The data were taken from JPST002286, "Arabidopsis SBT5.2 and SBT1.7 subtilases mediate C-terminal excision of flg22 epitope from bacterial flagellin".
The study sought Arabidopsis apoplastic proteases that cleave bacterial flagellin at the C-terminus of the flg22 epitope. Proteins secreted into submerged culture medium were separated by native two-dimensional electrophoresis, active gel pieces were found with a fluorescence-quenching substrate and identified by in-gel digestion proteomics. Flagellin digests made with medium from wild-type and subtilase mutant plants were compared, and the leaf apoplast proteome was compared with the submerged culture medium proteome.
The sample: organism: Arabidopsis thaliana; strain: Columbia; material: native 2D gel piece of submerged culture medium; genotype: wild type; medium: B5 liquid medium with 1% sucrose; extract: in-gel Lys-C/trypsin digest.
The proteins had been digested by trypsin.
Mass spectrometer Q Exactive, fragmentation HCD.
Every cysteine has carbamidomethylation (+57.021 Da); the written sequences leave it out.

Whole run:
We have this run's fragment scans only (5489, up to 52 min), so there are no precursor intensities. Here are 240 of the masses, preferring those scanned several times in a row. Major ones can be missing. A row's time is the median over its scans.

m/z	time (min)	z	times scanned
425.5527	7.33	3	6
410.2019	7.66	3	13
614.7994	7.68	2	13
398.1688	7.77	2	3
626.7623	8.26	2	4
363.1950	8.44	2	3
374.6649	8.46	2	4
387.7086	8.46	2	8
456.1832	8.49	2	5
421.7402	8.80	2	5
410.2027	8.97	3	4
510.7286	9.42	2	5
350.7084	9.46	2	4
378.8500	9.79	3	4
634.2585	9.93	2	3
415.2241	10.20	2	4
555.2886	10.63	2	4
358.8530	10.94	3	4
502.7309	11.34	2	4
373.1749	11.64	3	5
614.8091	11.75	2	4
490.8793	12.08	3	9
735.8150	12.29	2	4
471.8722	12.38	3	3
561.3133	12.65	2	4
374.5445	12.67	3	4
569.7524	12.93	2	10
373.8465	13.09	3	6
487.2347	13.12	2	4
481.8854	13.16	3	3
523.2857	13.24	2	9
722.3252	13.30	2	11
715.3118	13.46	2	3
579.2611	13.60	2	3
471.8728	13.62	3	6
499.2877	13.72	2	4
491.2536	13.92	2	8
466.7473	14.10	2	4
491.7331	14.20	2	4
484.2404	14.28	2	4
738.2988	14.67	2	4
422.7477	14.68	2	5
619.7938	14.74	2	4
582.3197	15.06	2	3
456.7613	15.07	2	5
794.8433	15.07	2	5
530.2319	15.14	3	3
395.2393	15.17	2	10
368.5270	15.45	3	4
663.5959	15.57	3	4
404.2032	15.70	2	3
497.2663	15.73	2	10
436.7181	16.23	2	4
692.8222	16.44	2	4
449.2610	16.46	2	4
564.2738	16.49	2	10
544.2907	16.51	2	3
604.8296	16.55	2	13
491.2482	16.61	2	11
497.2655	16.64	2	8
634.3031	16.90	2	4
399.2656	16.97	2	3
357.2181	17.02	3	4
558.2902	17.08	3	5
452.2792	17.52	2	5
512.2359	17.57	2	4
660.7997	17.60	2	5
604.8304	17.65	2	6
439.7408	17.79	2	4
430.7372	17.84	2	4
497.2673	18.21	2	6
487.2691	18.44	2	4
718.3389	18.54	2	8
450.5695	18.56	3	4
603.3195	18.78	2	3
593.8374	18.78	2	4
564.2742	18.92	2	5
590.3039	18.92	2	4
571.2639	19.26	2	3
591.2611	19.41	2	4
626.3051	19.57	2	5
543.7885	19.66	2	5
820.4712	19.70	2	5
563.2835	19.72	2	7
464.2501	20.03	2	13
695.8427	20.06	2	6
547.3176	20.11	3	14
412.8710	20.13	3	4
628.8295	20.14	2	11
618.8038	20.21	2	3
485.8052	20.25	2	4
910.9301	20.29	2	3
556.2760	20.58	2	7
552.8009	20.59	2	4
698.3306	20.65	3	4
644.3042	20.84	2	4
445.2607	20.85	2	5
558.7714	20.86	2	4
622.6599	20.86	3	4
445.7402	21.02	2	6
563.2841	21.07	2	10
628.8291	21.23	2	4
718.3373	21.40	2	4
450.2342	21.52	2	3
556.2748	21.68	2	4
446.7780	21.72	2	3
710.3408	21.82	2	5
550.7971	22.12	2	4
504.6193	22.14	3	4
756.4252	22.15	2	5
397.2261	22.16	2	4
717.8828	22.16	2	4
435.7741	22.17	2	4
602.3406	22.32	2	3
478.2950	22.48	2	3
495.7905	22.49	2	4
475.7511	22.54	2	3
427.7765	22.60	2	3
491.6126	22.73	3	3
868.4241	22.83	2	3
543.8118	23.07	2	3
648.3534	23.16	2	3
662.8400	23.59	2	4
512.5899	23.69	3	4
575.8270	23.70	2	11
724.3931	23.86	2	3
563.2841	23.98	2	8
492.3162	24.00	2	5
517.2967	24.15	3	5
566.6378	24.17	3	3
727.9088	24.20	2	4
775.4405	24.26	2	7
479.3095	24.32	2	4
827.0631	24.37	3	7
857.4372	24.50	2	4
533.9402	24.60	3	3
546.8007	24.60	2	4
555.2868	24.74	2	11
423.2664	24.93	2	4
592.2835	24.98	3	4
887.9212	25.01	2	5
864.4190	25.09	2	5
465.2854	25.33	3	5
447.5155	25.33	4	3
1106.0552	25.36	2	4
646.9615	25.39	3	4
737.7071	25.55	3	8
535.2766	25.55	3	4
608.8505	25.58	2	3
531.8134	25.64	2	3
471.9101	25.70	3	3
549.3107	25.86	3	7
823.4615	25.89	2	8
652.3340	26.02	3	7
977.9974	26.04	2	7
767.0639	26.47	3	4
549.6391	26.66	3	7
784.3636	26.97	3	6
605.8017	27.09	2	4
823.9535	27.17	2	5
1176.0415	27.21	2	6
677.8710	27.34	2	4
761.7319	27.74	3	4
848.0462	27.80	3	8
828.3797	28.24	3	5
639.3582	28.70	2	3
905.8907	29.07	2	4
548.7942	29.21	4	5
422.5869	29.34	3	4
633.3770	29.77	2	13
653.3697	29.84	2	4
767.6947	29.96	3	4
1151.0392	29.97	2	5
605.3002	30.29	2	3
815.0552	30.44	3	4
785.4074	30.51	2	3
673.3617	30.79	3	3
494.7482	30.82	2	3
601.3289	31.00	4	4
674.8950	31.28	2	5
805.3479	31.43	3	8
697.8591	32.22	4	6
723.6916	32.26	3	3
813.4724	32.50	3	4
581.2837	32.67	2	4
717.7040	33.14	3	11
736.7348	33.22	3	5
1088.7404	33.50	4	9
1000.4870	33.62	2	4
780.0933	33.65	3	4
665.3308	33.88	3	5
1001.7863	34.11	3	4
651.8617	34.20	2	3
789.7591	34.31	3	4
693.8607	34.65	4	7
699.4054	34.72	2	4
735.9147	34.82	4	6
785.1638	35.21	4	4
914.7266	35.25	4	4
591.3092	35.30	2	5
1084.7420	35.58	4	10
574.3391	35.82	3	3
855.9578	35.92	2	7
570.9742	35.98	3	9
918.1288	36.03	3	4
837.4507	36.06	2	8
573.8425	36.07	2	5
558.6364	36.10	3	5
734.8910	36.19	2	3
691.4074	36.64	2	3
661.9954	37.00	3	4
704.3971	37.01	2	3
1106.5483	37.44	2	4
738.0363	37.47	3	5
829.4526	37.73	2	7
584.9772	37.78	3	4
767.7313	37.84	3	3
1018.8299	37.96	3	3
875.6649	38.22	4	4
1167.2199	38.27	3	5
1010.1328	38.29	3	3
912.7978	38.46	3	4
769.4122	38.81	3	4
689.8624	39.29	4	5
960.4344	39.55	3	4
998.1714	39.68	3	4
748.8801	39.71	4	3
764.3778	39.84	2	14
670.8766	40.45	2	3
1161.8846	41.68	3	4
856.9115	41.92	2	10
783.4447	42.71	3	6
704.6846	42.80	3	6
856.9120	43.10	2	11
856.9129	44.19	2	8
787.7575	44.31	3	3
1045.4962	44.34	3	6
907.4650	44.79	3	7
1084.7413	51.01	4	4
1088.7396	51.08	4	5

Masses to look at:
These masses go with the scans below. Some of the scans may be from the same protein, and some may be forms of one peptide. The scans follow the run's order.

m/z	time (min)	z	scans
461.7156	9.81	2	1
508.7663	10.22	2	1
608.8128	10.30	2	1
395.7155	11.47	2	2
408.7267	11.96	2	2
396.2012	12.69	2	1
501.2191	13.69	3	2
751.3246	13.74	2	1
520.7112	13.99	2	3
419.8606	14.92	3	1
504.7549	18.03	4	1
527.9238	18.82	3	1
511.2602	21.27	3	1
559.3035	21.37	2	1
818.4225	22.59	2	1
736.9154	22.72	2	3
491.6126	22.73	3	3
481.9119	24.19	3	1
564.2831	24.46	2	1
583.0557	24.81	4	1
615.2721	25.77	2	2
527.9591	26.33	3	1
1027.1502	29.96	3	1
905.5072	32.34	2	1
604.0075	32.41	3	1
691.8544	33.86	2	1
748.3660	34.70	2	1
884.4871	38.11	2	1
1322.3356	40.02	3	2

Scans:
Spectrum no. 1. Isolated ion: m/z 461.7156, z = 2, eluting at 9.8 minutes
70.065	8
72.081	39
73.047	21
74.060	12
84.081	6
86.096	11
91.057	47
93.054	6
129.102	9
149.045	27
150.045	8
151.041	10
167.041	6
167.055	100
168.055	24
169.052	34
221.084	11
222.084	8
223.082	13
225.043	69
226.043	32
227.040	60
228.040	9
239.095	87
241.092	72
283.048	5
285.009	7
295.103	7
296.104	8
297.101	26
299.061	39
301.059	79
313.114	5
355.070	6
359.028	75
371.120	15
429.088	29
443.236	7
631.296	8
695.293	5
Hits: {"GAVGM(ox)AGMGR": 0.35, "GAVGMAGM(ox)GR": 0.20}
Too few site-determining ions to place the modification firmly.
Protein: hypothetical protein (AT9943_LOCUS201, A0A7G2DQB0, Arabidopsis thaliana), if the peptide is right
Fragment matches, taking the likeliest candidate: 72.081 (immonium V); 631.296 (y7-CH4SO); 695.293 (y7)

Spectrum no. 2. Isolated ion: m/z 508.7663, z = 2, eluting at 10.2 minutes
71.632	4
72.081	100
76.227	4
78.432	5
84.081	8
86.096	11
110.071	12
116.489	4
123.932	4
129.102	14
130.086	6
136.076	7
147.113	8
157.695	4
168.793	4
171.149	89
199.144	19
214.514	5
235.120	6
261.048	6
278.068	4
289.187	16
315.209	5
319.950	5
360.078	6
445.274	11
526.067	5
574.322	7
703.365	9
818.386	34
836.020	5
Hits: {"VVDEEGVAAK": 0.99}
Protein: hypothetical protein (AT9943_LOCUS17769, A0A7G2FAQ8, Arabidopsis thaliana)
Fragment matches: 72.081 (immonium V); 171.149 (a2); 818.386 (y8); 199.144 (b2); 289.187 (y3); 129.102 (y1-H2O); 445.274 (y5); 703.365 (y7); 84.081 (immonium K-NH3); 147.113 (y1); 574.322 (y6); 130.086 (y1-NH3)

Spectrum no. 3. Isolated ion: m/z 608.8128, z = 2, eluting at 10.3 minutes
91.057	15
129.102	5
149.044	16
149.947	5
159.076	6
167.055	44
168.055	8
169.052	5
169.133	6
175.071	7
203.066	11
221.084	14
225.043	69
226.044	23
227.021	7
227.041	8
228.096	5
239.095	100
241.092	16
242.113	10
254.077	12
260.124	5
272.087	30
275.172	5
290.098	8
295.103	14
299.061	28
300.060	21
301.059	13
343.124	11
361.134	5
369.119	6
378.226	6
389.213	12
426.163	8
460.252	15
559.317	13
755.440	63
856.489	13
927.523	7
Hits: {"DSSATPVVANQK": 0.99}
Protein: hypothetical protein (AT9943_LOCUS21176, A0A7G2FJV2, Arabidopsis thaliana)
Fragment matches: 755.440 (y7); 272.087 (b3-H2O); 460.252 (y4); 559.317 (y5); 856.489 (y8); 389.213 (y3); 343.124 (b4-H2O); 203.066 (b2); 242.113 (int(SAT-H2O)); 290.098 (b3); 175.071 (a2); 927.523 (y9); 378.226 (y7 2+); 275.172 (y2); 260.124 (int(SAT)); 129.102 (y1-H2O); 361.134 (b4)

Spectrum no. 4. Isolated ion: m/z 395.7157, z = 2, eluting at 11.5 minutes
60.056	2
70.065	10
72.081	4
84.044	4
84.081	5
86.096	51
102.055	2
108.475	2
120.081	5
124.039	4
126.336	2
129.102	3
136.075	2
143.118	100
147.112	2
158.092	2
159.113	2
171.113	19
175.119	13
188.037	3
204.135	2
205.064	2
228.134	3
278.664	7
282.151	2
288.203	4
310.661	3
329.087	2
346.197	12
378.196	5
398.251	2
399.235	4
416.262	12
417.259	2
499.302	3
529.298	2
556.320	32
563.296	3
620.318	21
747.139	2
Hits: {"GLGM(ox)QIR": 0.99}
Protein: Uncharacterized protein F15B8.20 (F15B8.20, Q9SVZ3, Arabidopsis thaliana)
Fragment matches: 143.118 (a2); 86.096 (immonium L/I); 556.320 (y5-CH4SO); 620.318 (y5); 171.113 (b2); 175.119 (y1); 416.262 (y3); 278.664 (y5-CH4SO 2+); 84.044 (immonium Q-NH3); 288.203 (y2); 399.235 (y3-NH3); 228.134 (b3); 310.661 (y5 2+); 499.302 (y4-CH4SO); 563.296 (y4); 282.151 (y4 2+); 398.251 (y3-H2O); 205.064 (int(GM(ox))); 158.092 (y1-NH3)

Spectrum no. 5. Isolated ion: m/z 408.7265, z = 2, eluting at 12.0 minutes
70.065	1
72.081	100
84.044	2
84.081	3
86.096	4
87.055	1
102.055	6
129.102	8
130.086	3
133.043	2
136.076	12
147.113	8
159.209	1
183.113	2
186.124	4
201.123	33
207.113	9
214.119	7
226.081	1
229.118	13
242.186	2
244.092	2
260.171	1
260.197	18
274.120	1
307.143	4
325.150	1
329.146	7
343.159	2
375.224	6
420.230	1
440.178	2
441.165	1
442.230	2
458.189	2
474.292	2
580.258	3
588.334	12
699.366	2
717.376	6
Hits: {"VENVDLK": 0.99}
Protein: Uncharacterized protein F15B8.20 (F15B8.20, Q9SVZ3, Arabidopsis thaliana)
Fragment matches: 72.081 (immonium V); 201.123 (a2); 260.197 (y2); 229.118 (b2); 588.334 (y5); 147.113 (y1); 129.102 (y1-H2O); 214.119 (int(NV)); 329.146 (int(NVD)); 375.224 (y3); 717.376 (y6); 102.055 (immonium E); 86.096 (immonium L/I); 186.124 (int(NV-CO)); 130.086 (y1-NH3); 84.081 (immonium K-NH3); 343.159 (b3); 244.092 (int(EN)); 474.292 (y4); 242.186 (y2-H2O); 699.366 (y6-H2O); 458.189 (int(ENVD)); 442.230 (b4); 84.044 (immonium E-H2O); 226.081 (int(EN-H2O)); 325.150 (b3-H2O); 87.055 (immonium N)

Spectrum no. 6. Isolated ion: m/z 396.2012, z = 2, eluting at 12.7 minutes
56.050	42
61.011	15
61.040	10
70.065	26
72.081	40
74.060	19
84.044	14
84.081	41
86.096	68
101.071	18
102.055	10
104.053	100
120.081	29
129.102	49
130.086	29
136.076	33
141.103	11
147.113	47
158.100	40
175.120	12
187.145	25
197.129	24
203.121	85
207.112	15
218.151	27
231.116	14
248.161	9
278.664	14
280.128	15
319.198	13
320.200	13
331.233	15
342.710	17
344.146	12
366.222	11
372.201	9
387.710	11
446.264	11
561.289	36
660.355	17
Hits: {"MVDDLAK": 0.99}
Protein: hypothetical protein (AT9943_LOCUS21176, A0A7G2FJV2, Arabidopsis thaliana)
Fragment matches: 104.053 (immonium M); 203.121 (a2); 86.096 (immonium L/I); 129.102 (y1-H2O); 147.113 (y1); 84.081 (immonium K-NH3); 72.081 (immonium V); 561.289 (y5); 130.086 (y1-NH3); 218.151 (y2); 660.355 (y6); 331.233 (y3); 231.116 (b2); 344.146 (int(DDL)); 446.264 (y4)

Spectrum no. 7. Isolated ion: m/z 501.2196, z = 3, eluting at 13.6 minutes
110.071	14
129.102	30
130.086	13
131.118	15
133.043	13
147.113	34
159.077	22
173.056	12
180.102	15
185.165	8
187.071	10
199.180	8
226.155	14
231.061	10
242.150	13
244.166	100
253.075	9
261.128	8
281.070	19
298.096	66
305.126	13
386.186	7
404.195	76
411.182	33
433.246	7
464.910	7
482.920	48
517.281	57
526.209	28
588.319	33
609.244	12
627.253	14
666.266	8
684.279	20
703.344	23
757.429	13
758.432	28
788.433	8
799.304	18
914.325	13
Hits: {"CHIDTGDDAICPK": 0.99}
Protein: Uncharacterized protein F15B8.20 (F15B8.20, Q9SVZ3, Arabidopsis thaliana)
Fragment matches: 244.166 (y2); 404.195 (y3); 298.096 (b2); 517.281 (y4); 147.113 (y1); 588.319 (y5); 411.182 (b3); 129.102 (y1-H2O); 526.209 (b4); 703.344 (y6); 159.077 (int(TG)); 684.279 (b6); 799.304 (b7); 110.071 (immonium H); 226.155 (y2-H2O); 627.253 (b5); 130.086 (y1-NH3); 914.325 (b8); 133.043 (a1); 305.126 (b5-H2O 2+); 609.244 (b5-H2O); 173.056 (int(GD)); 231.061 (int(DD)); 187.071 (int(DA)); 666.266 (b6-H2O); 386.186 (y3-H2O)

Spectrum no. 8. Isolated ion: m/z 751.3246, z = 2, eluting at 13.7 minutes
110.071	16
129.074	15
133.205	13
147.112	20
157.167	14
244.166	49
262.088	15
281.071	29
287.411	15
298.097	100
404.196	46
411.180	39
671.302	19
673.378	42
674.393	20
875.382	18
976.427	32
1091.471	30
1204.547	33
Same neutral mass as scan 7, at another charge and at about the same time. Recurring here: that scan's b2, b3, y1, y2 and y3.
Hits: {"CHIDTGDDAICPK": 0.99}
Protein: Uncharacterized protein F15B8.20 (F15B8.20, Q9SVZ3, Arabidopsis thaliana)
Fragment matches: 298.097 (b2); 244.166 (y2); 404.196 (y3); 411.180 (b3); 1204.547 (y11); 976.427 (y9); 1091.471 (y10); 147.112 (y1); 671.302 (y12 2+); 875.382 (y8); 110.071 (immonium H)

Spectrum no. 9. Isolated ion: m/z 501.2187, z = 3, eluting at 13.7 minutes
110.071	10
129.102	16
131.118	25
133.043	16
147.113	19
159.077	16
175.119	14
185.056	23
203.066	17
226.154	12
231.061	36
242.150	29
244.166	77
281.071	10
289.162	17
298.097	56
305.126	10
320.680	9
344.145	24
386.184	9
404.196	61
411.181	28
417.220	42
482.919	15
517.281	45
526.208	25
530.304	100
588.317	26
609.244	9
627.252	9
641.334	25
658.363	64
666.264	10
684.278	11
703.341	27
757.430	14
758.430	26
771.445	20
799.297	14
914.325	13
The same neutral mass as scan 8, in a different charge state and at about the same time. The peaks in common include that scan's b2, b3, y1, y2 and y3.
Hits: {"CHIDTGDDAICPK": 0.99}
Protein: Uncharacterized protein F15B8.20 (F15B8.20, Q9SVZ3, Arabidopsis thaliana)
Fragment matches: 244.166 (y2); 404.196 (y3); 298.097 (b2); 517.281 (y4); 231.061 (int(DD)); 411.181 (b3); 703.341 (y6); 588.317 (y5); 526.208 (b4); 147.113 (y1); 203.066 (int(DD-CO)); 129.102 (y1-H2O); 133.043 (a1); 159.077 (int(TG)); 799.297 (b7); 914.325 (b8); 226.154 (y2-H2O); 684.278 (b6); 305.126 (b5-H2O 2+); 666.264 (b6-H2O); 110.071 (immonium H); 609.244 (b5-H2O); 627.252 (b5); 386.184 (y3-H2O)

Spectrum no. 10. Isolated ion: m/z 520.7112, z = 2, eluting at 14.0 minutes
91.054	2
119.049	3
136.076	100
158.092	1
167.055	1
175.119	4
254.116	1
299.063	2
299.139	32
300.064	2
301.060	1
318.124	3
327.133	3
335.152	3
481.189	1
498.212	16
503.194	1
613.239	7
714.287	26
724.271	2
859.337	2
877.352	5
Hits: {"YYTDYCR": 0.99}
Protein: Endochitinase EP3 (EP3, Q9M2U5, Arabidopsis thaliana)
Fragment matches: 136.076 (immonium Y); 299.139 (a2); 714.287 (y5); 498.212 (y3); 613.239 (y4); 877.352 (y6); 175.119 (y1); 318.124 (y2-NH3); 327.133 (b2); 335.152 (y2); 859.337 (y6-H2O); 481.189 (y3-NH3); 158.092 (y1-NH3)

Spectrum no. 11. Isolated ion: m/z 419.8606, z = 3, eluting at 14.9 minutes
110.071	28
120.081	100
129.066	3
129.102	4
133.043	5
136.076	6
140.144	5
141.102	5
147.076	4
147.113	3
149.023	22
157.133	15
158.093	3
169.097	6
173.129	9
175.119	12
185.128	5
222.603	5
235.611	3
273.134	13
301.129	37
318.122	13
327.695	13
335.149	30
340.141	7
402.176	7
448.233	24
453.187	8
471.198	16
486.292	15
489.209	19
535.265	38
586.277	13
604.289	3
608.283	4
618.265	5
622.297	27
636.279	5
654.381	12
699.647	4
Hits: {"HYTSFSSICR": 0.99}
Protein: Uncharacterized protein F15B8.20 (F15B8.20, Q9SVZ3, Arabidopsis thaliana)
Fragment matches: 120.081 (immonium F); 535.265 (y4); 301.129 (b2); 335.149 (y2); 110.071 (immonium H); 622.297 (y5); 448.233 (y3); 489.209 (b4); 471.198 (b4-H2O); 318.122 (y2-NH3); 273.134 (a2); 175.119 (y1); 402.176 (b3); 136.076 (immonium Y); 618.265 (b5-H2O); 636.279 (b5); 133.043 (immonium C(cam)); 608.283 (a5); 604.289 (y5-H2O); 158.093 (y1-NH3)

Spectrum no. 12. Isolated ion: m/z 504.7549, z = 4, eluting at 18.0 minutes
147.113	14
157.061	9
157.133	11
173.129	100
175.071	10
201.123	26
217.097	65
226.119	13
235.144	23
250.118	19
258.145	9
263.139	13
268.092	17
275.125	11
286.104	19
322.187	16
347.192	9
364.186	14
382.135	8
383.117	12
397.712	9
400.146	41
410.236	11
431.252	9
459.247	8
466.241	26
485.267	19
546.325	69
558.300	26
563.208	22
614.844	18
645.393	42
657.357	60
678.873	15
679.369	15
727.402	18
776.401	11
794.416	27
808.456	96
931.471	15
Hits: unassigned

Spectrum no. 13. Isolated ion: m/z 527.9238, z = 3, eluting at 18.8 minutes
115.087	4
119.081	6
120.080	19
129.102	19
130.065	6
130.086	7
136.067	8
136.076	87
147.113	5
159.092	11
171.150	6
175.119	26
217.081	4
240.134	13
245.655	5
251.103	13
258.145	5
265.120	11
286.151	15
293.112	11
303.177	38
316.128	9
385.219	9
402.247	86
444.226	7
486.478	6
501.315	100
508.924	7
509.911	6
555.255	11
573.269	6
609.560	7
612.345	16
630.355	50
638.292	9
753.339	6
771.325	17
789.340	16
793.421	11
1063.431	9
Hits: {"EKWETDYEVVQR": 0.99}
Protein: hypothetical protein (AT9943_LOCUS21176, A0A7G2FJV2, Arabidopsis thaliana)
Fragment matches: 501.315 (y4); 136.076 (immonium Y); 402.247 (y3); 630.355 (y5); 303.177 (y2); 175.119 (y1); 771.325 (b6-H2O); 789.340 (b6); 612.345 (y5-H2O); 286.151 (y2-NH3); 240.134 (b2-H2O); 159.092 (immonium W); 293.112 (int(YE)); 793.421 (y6); 555.255 (b4-H2O); 265.120 (int(YE-CO)); 1063.431 (b8-H2O); 385.219 (y3-NH3); 316.128 (int(WE)); 444.226 (b3); 573.269 (b4); 258.145 (b2); 217.081 (int(TD))

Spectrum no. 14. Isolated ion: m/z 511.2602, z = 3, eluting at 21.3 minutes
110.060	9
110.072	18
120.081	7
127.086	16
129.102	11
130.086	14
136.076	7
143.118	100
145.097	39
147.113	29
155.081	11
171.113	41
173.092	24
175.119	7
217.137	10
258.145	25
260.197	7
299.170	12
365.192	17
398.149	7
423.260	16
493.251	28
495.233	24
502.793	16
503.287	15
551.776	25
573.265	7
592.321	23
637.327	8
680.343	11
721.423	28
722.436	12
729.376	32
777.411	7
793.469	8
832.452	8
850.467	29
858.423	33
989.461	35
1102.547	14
Hits: {"ATSGIIMEHVNGFR": 0.99}
Protein: Uncharacterized protein F15B8.20 (F15B8.20, Q9SVZ3, Arabidopsis thaliana)
Fragment matches: 143.118 (int(GI-CO)); 171.113 (int(GI)); 145.097 (a2); 989.461 (y8); 858.423 (y7); 729.376 (y6); 493.251 (y4); 551.776 (y9 2+); 258.145 (int(SGI)); 495.233 (y8 2+); 173.092 (b2); 592.321 (y5); 110.072 (immonium H); 365.192 (y6 2+); 1102.547 (y9); 680.343 (y12 2+); 155.081 (b2-H2O); 175.119 (y1); 120.081 (immonium F); 398.149 (int(MEH))

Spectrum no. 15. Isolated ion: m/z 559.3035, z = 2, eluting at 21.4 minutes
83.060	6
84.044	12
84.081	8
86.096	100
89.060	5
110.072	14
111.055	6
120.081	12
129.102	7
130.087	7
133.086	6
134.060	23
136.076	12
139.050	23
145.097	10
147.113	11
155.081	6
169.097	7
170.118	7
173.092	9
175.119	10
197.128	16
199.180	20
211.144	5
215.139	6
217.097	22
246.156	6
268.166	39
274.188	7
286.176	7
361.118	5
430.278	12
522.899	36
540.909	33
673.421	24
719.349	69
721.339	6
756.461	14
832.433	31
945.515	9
Hits: {"ATLICEAIAR": 0.99}
Protein: hypothetical protein (AT9943_LOCUS21176, A0A7G2FJV2, Arabidopsis thaliana)
Fragment matches: 86.096 (immonium L/I); 719.349 (y6); 268.166 (b3-H2O); 832.433 (y7); 197.128 (int(TL-H2O)); 430.278 (y4); 84.044 (immonium E-H2O); 145.097 (a2); 175.119 (y1); 945.515 (y8); 173.092 (b2); 286.176 (b3); 215.139 (int(TL)); 246.156 (y2); 155.081 (b2-H2O); 361.118 (int(CEA))

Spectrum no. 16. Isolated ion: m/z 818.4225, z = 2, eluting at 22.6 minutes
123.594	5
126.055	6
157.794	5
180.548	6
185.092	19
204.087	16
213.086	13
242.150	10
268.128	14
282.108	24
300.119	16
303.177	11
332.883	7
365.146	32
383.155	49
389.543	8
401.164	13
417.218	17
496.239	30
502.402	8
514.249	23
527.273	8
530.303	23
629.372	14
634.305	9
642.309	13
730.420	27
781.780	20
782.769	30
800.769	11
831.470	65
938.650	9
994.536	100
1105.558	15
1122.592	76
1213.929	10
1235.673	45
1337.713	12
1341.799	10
Hits: {"DPSTLQYTTVINQR": 0.99}
Protein: hypothetical protein (AT9943_LOCUS201, A0A7G2DQB0, Arabidopsis thaliana)
Fragment matches: 994.536 (y8); 1122.592 (y9); 831.470 (y7); 383.155 (b4-H2O); 1235.673 (y10); 496.239 (b5-H2O); 730.420 (y6); 282.108 (b3-H2O); 530.303 (y4); 514.249 (b5); 185.092 (a2); 417.218 (y3); 300.119 (b3); 1105.558 (y9-NH3); 629.372 (y5); 642.309 (b6); 401.164 (b4); 213.086 (b2); 303.177 (y2); 242.150 (int(LQ))

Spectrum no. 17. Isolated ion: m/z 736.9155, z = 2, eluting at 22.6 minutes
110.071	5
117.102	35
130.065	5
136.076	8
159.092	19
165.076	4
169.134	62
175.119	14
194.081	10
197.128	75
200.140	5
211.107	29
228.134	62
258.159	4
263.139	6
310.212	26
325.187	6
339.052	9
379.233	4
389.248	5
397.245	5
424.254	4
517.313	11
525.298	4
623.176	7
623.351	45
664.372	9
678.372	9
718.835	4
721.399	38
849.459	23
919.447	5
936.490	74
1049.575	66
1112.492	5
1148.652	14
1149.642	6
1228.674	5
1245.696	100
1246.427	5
Hits: {"VQPVISQGFGATIR": 0.99}
Protein: Endochitinase EP3 (EP3, Q9M2U5, Arabidopsis thaliana)
Fragment matches: 1245.696 (y12); 197.128 (int(PV)); 936.490 (y9); 1049.575 (y10); 169.134 (int(PV-CO)); 228.134 (b2); 623.351 (y12 2+); 721.399 (y7); 211.107 (b2-NH3); 310.212 (int(PVI)); 849.459 (y8); 1148.652 (y11); 175.119 (y1); 517.313 (y5); 678.372 (y13-H2O 2+); 664.372 (y6); 325.187 (b3); 397.245 (int(PVIS)); 200.140 (a2); 1228.674 (y12-NH3); 389.248 (y3); 424.254 (b4)

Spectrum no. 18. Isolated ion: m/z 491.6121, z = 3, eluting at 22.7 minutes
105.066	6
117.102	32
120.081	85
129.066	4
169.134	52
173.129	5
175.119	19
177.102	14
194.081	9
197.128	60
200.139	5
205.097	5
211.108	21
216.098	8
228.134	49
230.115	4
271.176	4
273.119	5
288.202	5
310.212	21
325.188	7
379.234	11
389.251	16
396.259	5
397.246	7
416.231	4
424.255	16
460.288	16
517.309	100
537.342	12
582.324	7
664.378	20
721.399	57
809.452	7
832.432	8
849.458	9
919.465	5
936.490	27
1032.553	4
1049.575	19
The same neutral mass as scan 17, at another charge and at about the same time. The peaks in common include that scan's y1, y3, y5, y6, y7, y8, y9 and y10.
Hits: {"VQPVISQGFGATIR": 0.99}
Protein: Endochitinase EP3 (EP3, Q9M2U5, Arabidopsis thaliana)
Fragment matches: 517.309 (y5); 120.081 (immonium F); 197.128 (int(PV)); 721.399 (y7); 169.134 (int(PV-CO)); 228.134 (b2); 936.490 (y9); 211.108 (b2-NH3); 310.212 (int(PVI)); 664.378 (y6); 175.119 (y1); 1049.575 (y10); 424.255 (b4); 460.288 (y4); 389.251 (y3); 177.102 (int(GF-CO)); 537.342 (b5); 849.458 (y8); 832.432 (y8-NH3); 216.098 (int(SQ)); 582.324 (int(PVISQG)); 325.188 (b3); 809.452 (b8); 397.246 (int(PVIS)); 200.139 (a2); 205.097 (int(GF)); 288.202 (y2); 396.259 (a4); 919.465 (y9-NH3); 273.119 (int(SQG)); 271.176 (y2-NH3); 416.231 (y8-H2O 2+); 1032.553 (y10-NH3); 230.115 (int(GAT)); 129.066 (int(GA))

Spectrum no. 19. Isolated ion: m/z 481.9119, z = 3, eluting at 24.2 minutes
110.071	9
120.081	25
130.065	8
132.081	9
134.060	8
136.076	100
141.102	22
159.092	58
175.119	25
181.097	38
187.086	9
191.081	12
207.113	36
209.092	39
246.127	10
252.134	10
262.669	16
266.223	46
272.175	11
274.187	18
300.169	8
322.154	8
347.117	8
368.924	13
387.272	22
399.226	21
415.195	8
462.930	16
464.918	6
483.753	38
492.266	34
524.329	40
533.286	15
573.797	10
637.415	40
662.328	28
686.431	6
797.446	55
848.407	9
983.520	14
Hits: {"EPAYWCLHIVR": 0.99}
Protein: Uncharacterized protein F15B8.20 (F15B8.20, Q9SVZ3, Arabidopsis thaliana)
Fragment matches: 136.076 (immonium Y); 159.092 (immonium W); 797.446 (y6); 637.415 (y5); 524.329 (y4); 209.092 (b2-H2O); 483.753 (y7-NH3 2+); 492.266 (y7 2+); 175.119 (y1); 387.272 (y3); 399.226 (y6 2+); 274.187 (y2); 262.669 (y4 2+); 983.520 (y7); 573.797 (y8 2+); 110.071 (immonium H); 347.117 (int(WC))

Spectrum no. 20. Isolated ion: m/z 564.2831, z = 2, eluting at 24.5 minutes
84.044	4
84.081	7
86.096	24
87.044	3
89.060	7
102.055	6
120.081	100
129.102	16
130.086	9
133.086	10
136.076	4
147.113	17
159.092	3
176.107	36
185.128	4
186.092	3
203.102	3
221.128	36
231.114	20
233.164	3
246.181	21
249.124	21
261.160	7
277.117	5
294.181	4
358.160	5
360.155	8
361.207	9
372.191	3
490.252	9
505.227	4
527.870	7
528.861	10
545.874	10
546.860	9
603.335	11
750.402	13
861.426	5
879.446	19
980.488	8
Hits: {"FTEFLEDVK": 0.99}
Protein: hypothetical protein (AT9943_LOCUS21176, A0A7G2FJV2, Arabidopsis thaliana)
Fragment matches: 120.081 (immonium F); 221.128 (a2); 86.096 (immonium L/I); 249.124 (b2); 246.181 (y2); 231.114 (b2-H2O); 879.446 (y7); 147.113 (y1); 129.102 (y1-H2O); 750.402 (y6); 603.335 (y5); 130.086 (y1-NH3); 361.207 (y3); 490.252 (y4); 360.155 (b3-H2O); 980.488 (y8); 84.081 (immonium K-NH3); 261.160 (int(FL)); 102.055 (immonium E); 358.160 (int(LED)); 277.117 (int(EF)); 505.227 (int(FLED)); 84.044 (immonium E-H2O); 233.164 (int(FL-CO))

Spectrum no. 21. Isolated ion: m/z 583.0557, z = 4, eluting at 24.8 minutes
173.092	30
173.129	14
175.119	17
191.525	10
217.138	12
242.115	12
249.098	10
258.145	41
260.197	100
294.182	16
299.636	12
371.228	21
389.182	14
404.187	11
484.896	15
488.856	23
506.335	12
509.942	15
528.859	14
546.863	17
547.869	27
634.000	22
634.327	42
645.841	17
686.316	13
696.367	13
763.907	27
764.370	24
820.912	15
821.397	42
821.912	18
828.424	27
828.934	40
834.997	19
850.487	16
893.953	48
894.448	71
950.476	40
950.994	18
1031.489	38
Against scan 14, the neutral mass is about 797.43 Da heavier. Recurring here: that scan's b2. Moved by the same mass, divided by the ion's charge: that scan's y6 2+ to 763.907 (y13 2+ here), y8 2+ to 893.953 (y15 2+ here), y9 2+ to 950.476 (y16 2+ here).
Hits: {"ATSGIIMEHVNGFRVENVDLK": 0.90}
Protein: Uncharacterized protein F15B8.20 (F15B8.20, Q9SVZ3, Arabidopsis thaliana)
Fragment matches: 260.197 (y2); 894.448 (y15 2+ 13C); 893.953 (y15 2+); 258.145 (int(SGI)); 950.476 (y16 2+); 173.092 (b2); 828.424 (y14 2+); 763.907 (y13 2+); 634.000 (y16 3+); 371.228 (int(SGII)); 645.841 (y11 2+); 242.115 (b3-H2O)

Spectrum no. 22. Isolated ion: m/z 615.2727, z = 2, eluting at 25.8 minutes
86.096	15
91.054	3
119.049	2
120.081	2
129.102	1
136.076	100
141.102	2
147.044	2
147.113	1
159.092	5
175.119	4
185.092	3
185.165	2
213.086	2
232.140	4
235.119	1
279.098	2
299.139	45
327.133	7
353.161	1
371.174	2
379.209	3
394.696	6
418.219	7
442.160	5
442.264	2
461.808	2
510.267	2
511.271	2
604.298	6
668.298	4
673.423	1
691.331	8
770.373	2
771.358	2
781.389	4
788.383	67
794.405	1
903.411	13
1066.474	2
Hits: {"YYDPSWWGR": 0.99}
Protein: Uncharacterized protein F15B8.20 (F15B8.20, Q9SVZ3, Arabidopsis thaliana)
Fragment matches: 136.076 (immonium Y); 788.383 (y6); 299.139 (a2); 903.411 (y7); 691.331 (y5); 327.133 (b2); 418.219 (y3); 604.298 (y4); 394.696 (y6 2+); 442.160 (b3); 159.092 (immonium W); 232.140 (y2); 175.119 (y1); 185.092 (int(PS)); 771.358 (y6-NH3); 770.373 (y6-H2O); 279.098 (int(YD)); 1066.474 (y8); 371.174 (int(PSW)); 213.086 (int(DP)); 353.161 (int(PSW-H2O))

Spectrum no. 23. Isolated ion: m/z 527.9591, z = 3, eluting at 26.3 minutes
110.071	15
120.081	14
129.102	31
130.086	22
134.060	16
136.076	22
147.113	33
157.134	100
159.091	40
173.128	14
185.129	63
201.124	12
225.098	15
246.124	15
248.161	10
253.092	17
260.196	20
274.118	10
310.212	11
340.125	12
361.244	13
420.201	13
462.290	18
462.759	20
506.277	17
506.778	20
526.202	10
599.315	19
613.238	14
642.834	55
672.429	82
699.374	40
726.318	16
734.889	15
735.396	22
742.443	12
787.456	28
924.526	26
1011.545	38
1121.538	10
Hits: {"LAISWSHDPLTTLK": 0.99}
Protein: hypothetical protein (AT9943_LOCUS21176, A0A7G2FJV2, Arabidopsis thaliana)
Fragment matches: 157.134 (a2); 672.429 (y6); 185.129 (b2); 642.834 (y11 2+); 159.091 (immonium W); 699.374 (y12 2+); 1011.545 (y9); 147.113 (y1); 129.102 (y1-H2O); 787.456 (y7); 735.396 (y13 2+ 13C); 130.086 (y1-NH3); 506.778 (y9 2+ 13C); 462.759 (y8 2+); 260.196 (y2); 599.315 (y10 2+); 462.290 (y4); 253.092 (int(HD)); 506.277 (y9 2+); 246.124 (int(SW-CO)); 110.071 (immonium H); 734.889 (y13 2+); 225.098 (int(SH)); 173.128 (int(IS-CO)); 361.244 (y3); 201.124 (int(IS)); 340.125 (int(SHD)); 274.118 (int(SW)); 526.202 (int(WSHD))

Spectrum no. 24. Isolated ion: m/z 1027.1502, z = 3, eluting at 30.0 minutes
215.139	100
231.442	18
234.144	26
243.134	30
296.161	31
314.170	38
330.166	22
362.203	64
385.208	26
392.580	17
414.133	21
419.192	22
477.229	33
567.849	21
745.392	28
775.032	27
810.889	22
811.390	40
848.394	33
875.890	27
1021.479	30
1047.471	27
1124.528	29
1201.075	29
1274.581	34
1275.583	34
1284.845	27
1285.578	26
Hits: {"EIAAFFAHVTHETGHFCYIEEIDGASK": 0.90}
Protein: Endochitinase EP3 (EP3, Q9M2U5, Arabidopsis thaliana)
Fragment matches: 215.139 (a2); 362.203 (y4); 314.170 (b3); 1274.581 (y22 2+); 477.229 (y5); 848.394 (y8); 296.161 (b3-H2O); 243.134 (b2); 1047.471 (y18 2+); 385.208 (b4); 234.144 (y2)

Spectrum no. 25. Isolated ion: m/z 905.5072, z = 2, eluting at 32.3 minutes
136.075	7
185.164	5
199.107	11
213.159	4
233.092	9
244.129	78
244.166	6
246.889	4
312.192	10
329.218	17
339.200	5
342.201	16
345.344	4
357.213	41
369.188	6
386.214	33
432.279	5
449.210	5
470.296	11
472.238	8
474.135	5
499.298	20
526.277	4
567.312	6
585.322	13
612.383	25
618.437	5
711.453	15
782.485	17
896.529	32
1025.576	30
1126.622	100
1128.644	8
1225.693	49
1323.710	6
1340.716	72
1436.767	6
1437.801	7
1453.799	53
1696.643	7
Hits: {"SGVILDVTENAVLLGGPR": 0.99}
Protein: Uncharacterized protein F15B8.20 (F15B8.20, Q9SVZ3, Arabidopsis thaliana)
Fragment matches: 1126.622 (y11); 244.129 (b3); 1340.716 (y13); 1453.799 (y14); 1225.693 (y12); 357.213 (b4); 386.214 (y4); 896.529 (y9); 1025.576 (y10); 612.383 (y6); 499.298 (y5); 782.485 (y8); 329.218 (a4); 342.201 (int(ILD)); 711.453 (y7); 585.322 (b6); 470.296 (b5); 567.312 (b6-H2O); 1436.767 (y14-NH3); 369.188 (y4-NH3); 339.200 (b4-H2O); 185.164 (int(VI-CO)); 213.159 (int(VI))

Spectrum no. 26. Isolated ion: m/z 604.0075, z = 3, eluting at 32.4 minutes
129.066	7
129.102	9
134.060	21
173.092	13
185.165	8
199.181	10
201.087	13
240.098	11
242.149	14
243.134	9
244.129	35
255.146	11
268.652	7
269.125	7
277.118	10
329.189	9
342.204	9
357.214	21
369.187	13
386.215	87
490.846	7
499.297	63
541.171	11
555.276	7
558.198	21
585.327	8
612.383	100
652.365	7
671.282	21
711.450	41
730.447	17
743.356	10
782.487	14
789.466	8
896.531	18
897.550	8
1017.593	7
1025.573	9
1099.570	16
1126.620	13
The same neutral mass as scan 25, at another charge and at about the same time. Shared peaks include that scan's y4, y5, y6, y7, y8, y9, y10 and y11.
Hits: {"SGVILDVTENAVLLGGPR": 0.99}
Protein: Uncharacterized protein F15B8.20 (F15B8.20, Q9SVZ3, Arabidopsis thaliana)
Fragment matches: 612.383 (y6); 386.215 (y4); 499.297 (y5); 711.450 (y7); 244.129 (b3); 357.214 (b4); 896.531 (y9); 1099.570 (b11); 782.487 (y8); 369.187 (y4-NH3); 1126.620 (y11); 255.146 (y2-NH3); 1025.573 (y10); 342.204 (int(ILD)); 585.327 (b6)

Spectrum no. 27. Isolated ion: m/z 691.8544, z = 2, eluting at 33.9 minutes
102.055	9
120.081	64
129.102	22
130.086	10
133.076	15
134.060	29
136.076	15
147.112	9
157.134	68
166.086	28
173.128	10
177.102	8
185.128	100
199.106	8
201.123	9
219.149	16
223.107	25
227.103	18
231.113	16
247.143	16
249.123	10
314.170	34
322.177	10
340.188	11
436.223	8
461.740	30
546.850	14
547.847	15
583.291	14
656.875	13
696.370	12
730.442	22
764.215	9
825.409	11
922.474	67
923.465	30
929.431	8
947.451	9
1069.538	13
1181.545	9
Hits: {"ALEFPELFMSAK": 0.99}
Protein: hypothetical protein (AT9943_LOCUS21176, A0A7G2FJV2, Arabidopsis thaliana)
Fragment matches: 185.128 (b2); 157.134 (a2); 922.474 (y8); 120.081 (immonium F); 314.170 (b3); 461.740 (y8 2+); 129.102 (y1-H2O); 227.103 (int(PE)); 583.291 (y5); 1069.538 (y9); 696.370 (y6); 825.409 (y7); 340.188 (int(PEL)); 130.086 (y1-NH3); 322.177 (int(PEL-H2O)); 1181.545 (y10-NH3); 201.123 (y2-NH3); 102.055 (immonium E); 147.112 (y1); 199.106 (int(PE-CO)); 436.223 (y4)

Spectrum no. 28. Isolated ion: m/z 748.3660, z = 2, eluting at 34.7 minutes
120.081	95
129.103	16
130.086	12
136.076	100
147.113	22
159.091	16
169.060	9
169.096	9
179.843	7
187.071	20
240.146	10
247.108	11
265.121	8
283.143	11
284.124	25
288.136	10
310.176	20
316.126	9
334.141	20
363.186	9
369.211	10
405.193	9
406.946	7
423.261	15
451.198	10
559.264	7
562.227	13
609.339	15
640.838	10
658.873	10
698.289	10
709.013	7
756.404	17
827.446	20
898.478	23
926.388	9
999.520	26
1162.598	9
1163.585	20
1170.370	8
Hits: {"EGFYTAAFWLYK": 0.99}
Protein: hypothetical protein (AT9943_LOCUS21176, A0A7G2FJV2, Arabidopsis thaliana)
Fragment matches: 136.076 (immonium Y); 120.081 (immonium F); 999.520 (y8); 898.478 (y7); 147.113 (y1); 334.141 (b3); 187.071 (b2); 310.176 (y2); 827.446 (y6); 756.404 (y5); 129.103 (y1-H2O); 159.091 (immonium W); 423.261 (y3); 609.339 (y4); 130.086 (y1-NH3); 247.108 (int(YT-H2O)); 169.060 (b2-H2O); 1162.598 (y9); 405.193 (int(AFW)); 316.126 (b3-H2O); 265.121 (int(YT))

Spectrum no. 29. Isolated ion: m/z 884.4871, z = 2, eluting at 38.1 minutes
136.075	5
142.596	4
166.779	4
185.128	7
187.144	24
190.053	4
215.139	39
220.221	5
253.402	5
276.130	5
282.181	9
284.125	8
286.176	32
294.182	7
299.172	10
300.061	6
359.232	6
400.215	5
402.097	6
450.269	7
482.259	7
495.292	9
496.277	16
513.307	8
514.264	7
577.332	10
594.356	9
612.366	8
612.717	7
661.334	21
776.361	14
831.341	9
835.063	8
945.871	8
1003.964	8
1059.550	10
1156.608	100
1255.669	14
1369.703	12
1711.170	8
Hits: {"TLALNVPALVDFGYFK": 0.99}
Protein: hypothetical protein (AT9943_LOCUS21176, A0A7G2FJV2, Arabidopsis thaliana)
Fragment matches: 1156.608 (y10); 215.139 (b2); 286.176 (b3); 187.144 (a2); 661.334 (y5); 496.277 (b5-NH3); 1255.669 (y11); 776.361 (y6); 1369.703 (y12); 1059.550 (y9); 299.172 (int(ALN)); 282.181 (int(PAL)); 594.356 (b6-H2O); 495.292 (b5-H2O); 612.366 (b6); 513.307 (b5); 294.182 (y2); 185.128 (int(LA)); 514.264 (y4); 136.075 (immonium Y)

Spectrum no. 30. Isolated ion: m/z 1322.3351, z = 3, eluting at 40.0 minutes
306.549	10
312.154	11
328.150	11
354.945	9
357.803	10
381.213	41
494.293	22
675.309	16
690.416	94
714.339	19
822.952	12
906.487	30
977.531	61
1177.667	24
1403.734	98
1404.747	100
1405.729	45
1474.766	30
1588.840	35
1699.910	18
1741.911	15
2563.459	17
Hits: {"GPIQLSWNFNYGPAGTAIGFDGLNAPETVATDPVISFK": 0.60}
Protein: Endochitinase EP3 (EP3, Q9M2U5, Arabidopsis thaliana), if the peptide is right
Fragment matches: 1404.747 (y13 13C); 1403.734 (y13); 690.416 (y6); 977.531 (y9); 381.213 (y3); 1588.840 (y15); 1474.766 (y14); 906.487 (y8); 1177.667 (y11); 494.293 (y4); 1741.911 (y17-NH3); 312.154 (int(DPV)); 328.150 (int(PET))

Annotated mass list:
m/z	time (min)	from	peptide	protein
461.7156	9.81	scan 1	GAVGM(ox)AGMGR (only a guess)	hypothetical protein (A0A7G2DQB0), if the peptide is right
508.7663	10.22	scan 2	VVDEEGVAAK	hypothetical protein (A0A7G2FAQ8)
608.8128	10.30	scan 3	DSSATPVVANQK	hypothetical protein (A0A7G2FJV2)
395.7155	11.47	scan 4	GLGM(ox)QIR	F15B8.20
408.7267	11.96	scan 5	VENVDLK	F15B8.20
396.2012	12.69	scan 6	MVDDLAK	hypothetical protein (A0A7G2FJV2)
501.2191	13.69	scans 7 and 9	CHIDTGDDAICPK	F15B8.20
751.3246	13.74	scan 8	CHIDTGDDAICPK	F15B8.20
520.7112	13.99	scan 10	YYTDYCR	EP3
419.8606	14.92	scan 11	HYTSFSSICR	F15B8.20
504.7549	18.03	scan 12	unknown	-
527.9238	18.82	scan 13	EKWETDYEVVQR	hypothetical protein (A0A7G2FJV2)
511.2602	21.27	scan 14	ATSGIIMEHVNGFR	F15B8.20
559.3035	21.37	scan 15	ATLICEAIAR	hypothetical protein (A0A7G2FJV2)
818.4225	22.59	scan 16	DPSTLQYTTVINQR	hypothetical protein (A0A7G2DQB0)
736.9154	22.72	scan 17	VQPVISQGFGATIR	EP3
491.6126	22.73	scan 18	VQPVISQGFGATIR	EP3
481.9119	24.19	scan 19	EPAYWCLHIVR	F15B8.20
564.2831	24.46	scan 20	FTEFLEDVK	hypothetical protein (A0A7G2FJV2)
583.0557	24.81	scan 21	ATSGIIMEHVNGFRVENVDLK	F15B8.20
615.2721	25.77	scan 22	YYDPSWWGR	F15B8.20
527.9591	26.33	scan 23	LAISWSHDPLTTLK	hypothetical protein (A0A7G2FJV2)
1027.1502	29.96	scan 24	EIAAFFAHVTHETGHFCYIEEIDGASK	EP3
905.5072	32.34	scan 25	SGVILDVTENAVLLGGPR	F15B8.20
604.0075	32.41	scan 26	SGVILDVTENAVLLGGPR	F15B8.20
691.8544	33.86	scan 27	ALEFPELFMSAK	hypothetical protein (A0A7G2FJV2)
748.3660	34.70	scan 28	EGFYTAAFWLYK	hypothetical protein (A0A7G2FJV2)
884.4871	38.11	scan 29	TLALNVPALVDFGYFK	hypothetical protein (A0A7G2FJV2)
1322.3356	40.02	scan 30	GPIQLSWNFNYGPAGTAIGFDGLNAPETVATDPVISFK (uncertain)	EP3, if the peptide is right

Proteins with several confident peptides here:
- Scans 3, 6, 13, 15, 20, 23, 27, 28 and 29: 9 peptides of hypothetical protein (AT9943_LOCUS21176, A0A7G2FJV2, Arabidopsis thaliana). These scans cover residues 89-102, 119-130, 135-150, 287-296, 331-342, 372-380, 420-426, 568-579 and 599-610 of its 655 residues.
- Scans 4, 5, 7, 8, 9, 11, 14, 19, 21, 22, 25 and 26: 9 peptides of Uncharacterized protein F15B8.20 (F15B8.20, Q9SVZ3, Arabidopsis thaliana). These scans cover residues 64-73, 90-107, 193-203, 239-251, 300-306, 325-333 and 416-436 of its 614 residues.
- Scans 10, 17, 18 and 24: 3 peptides of Endochitinase EP3 (EP3, Q9M2U5, Arabidopsis thaliana). These scans cover residues 125-151, 220-233 and 255-261 of its 273 residues. Scan 30 may belong here too.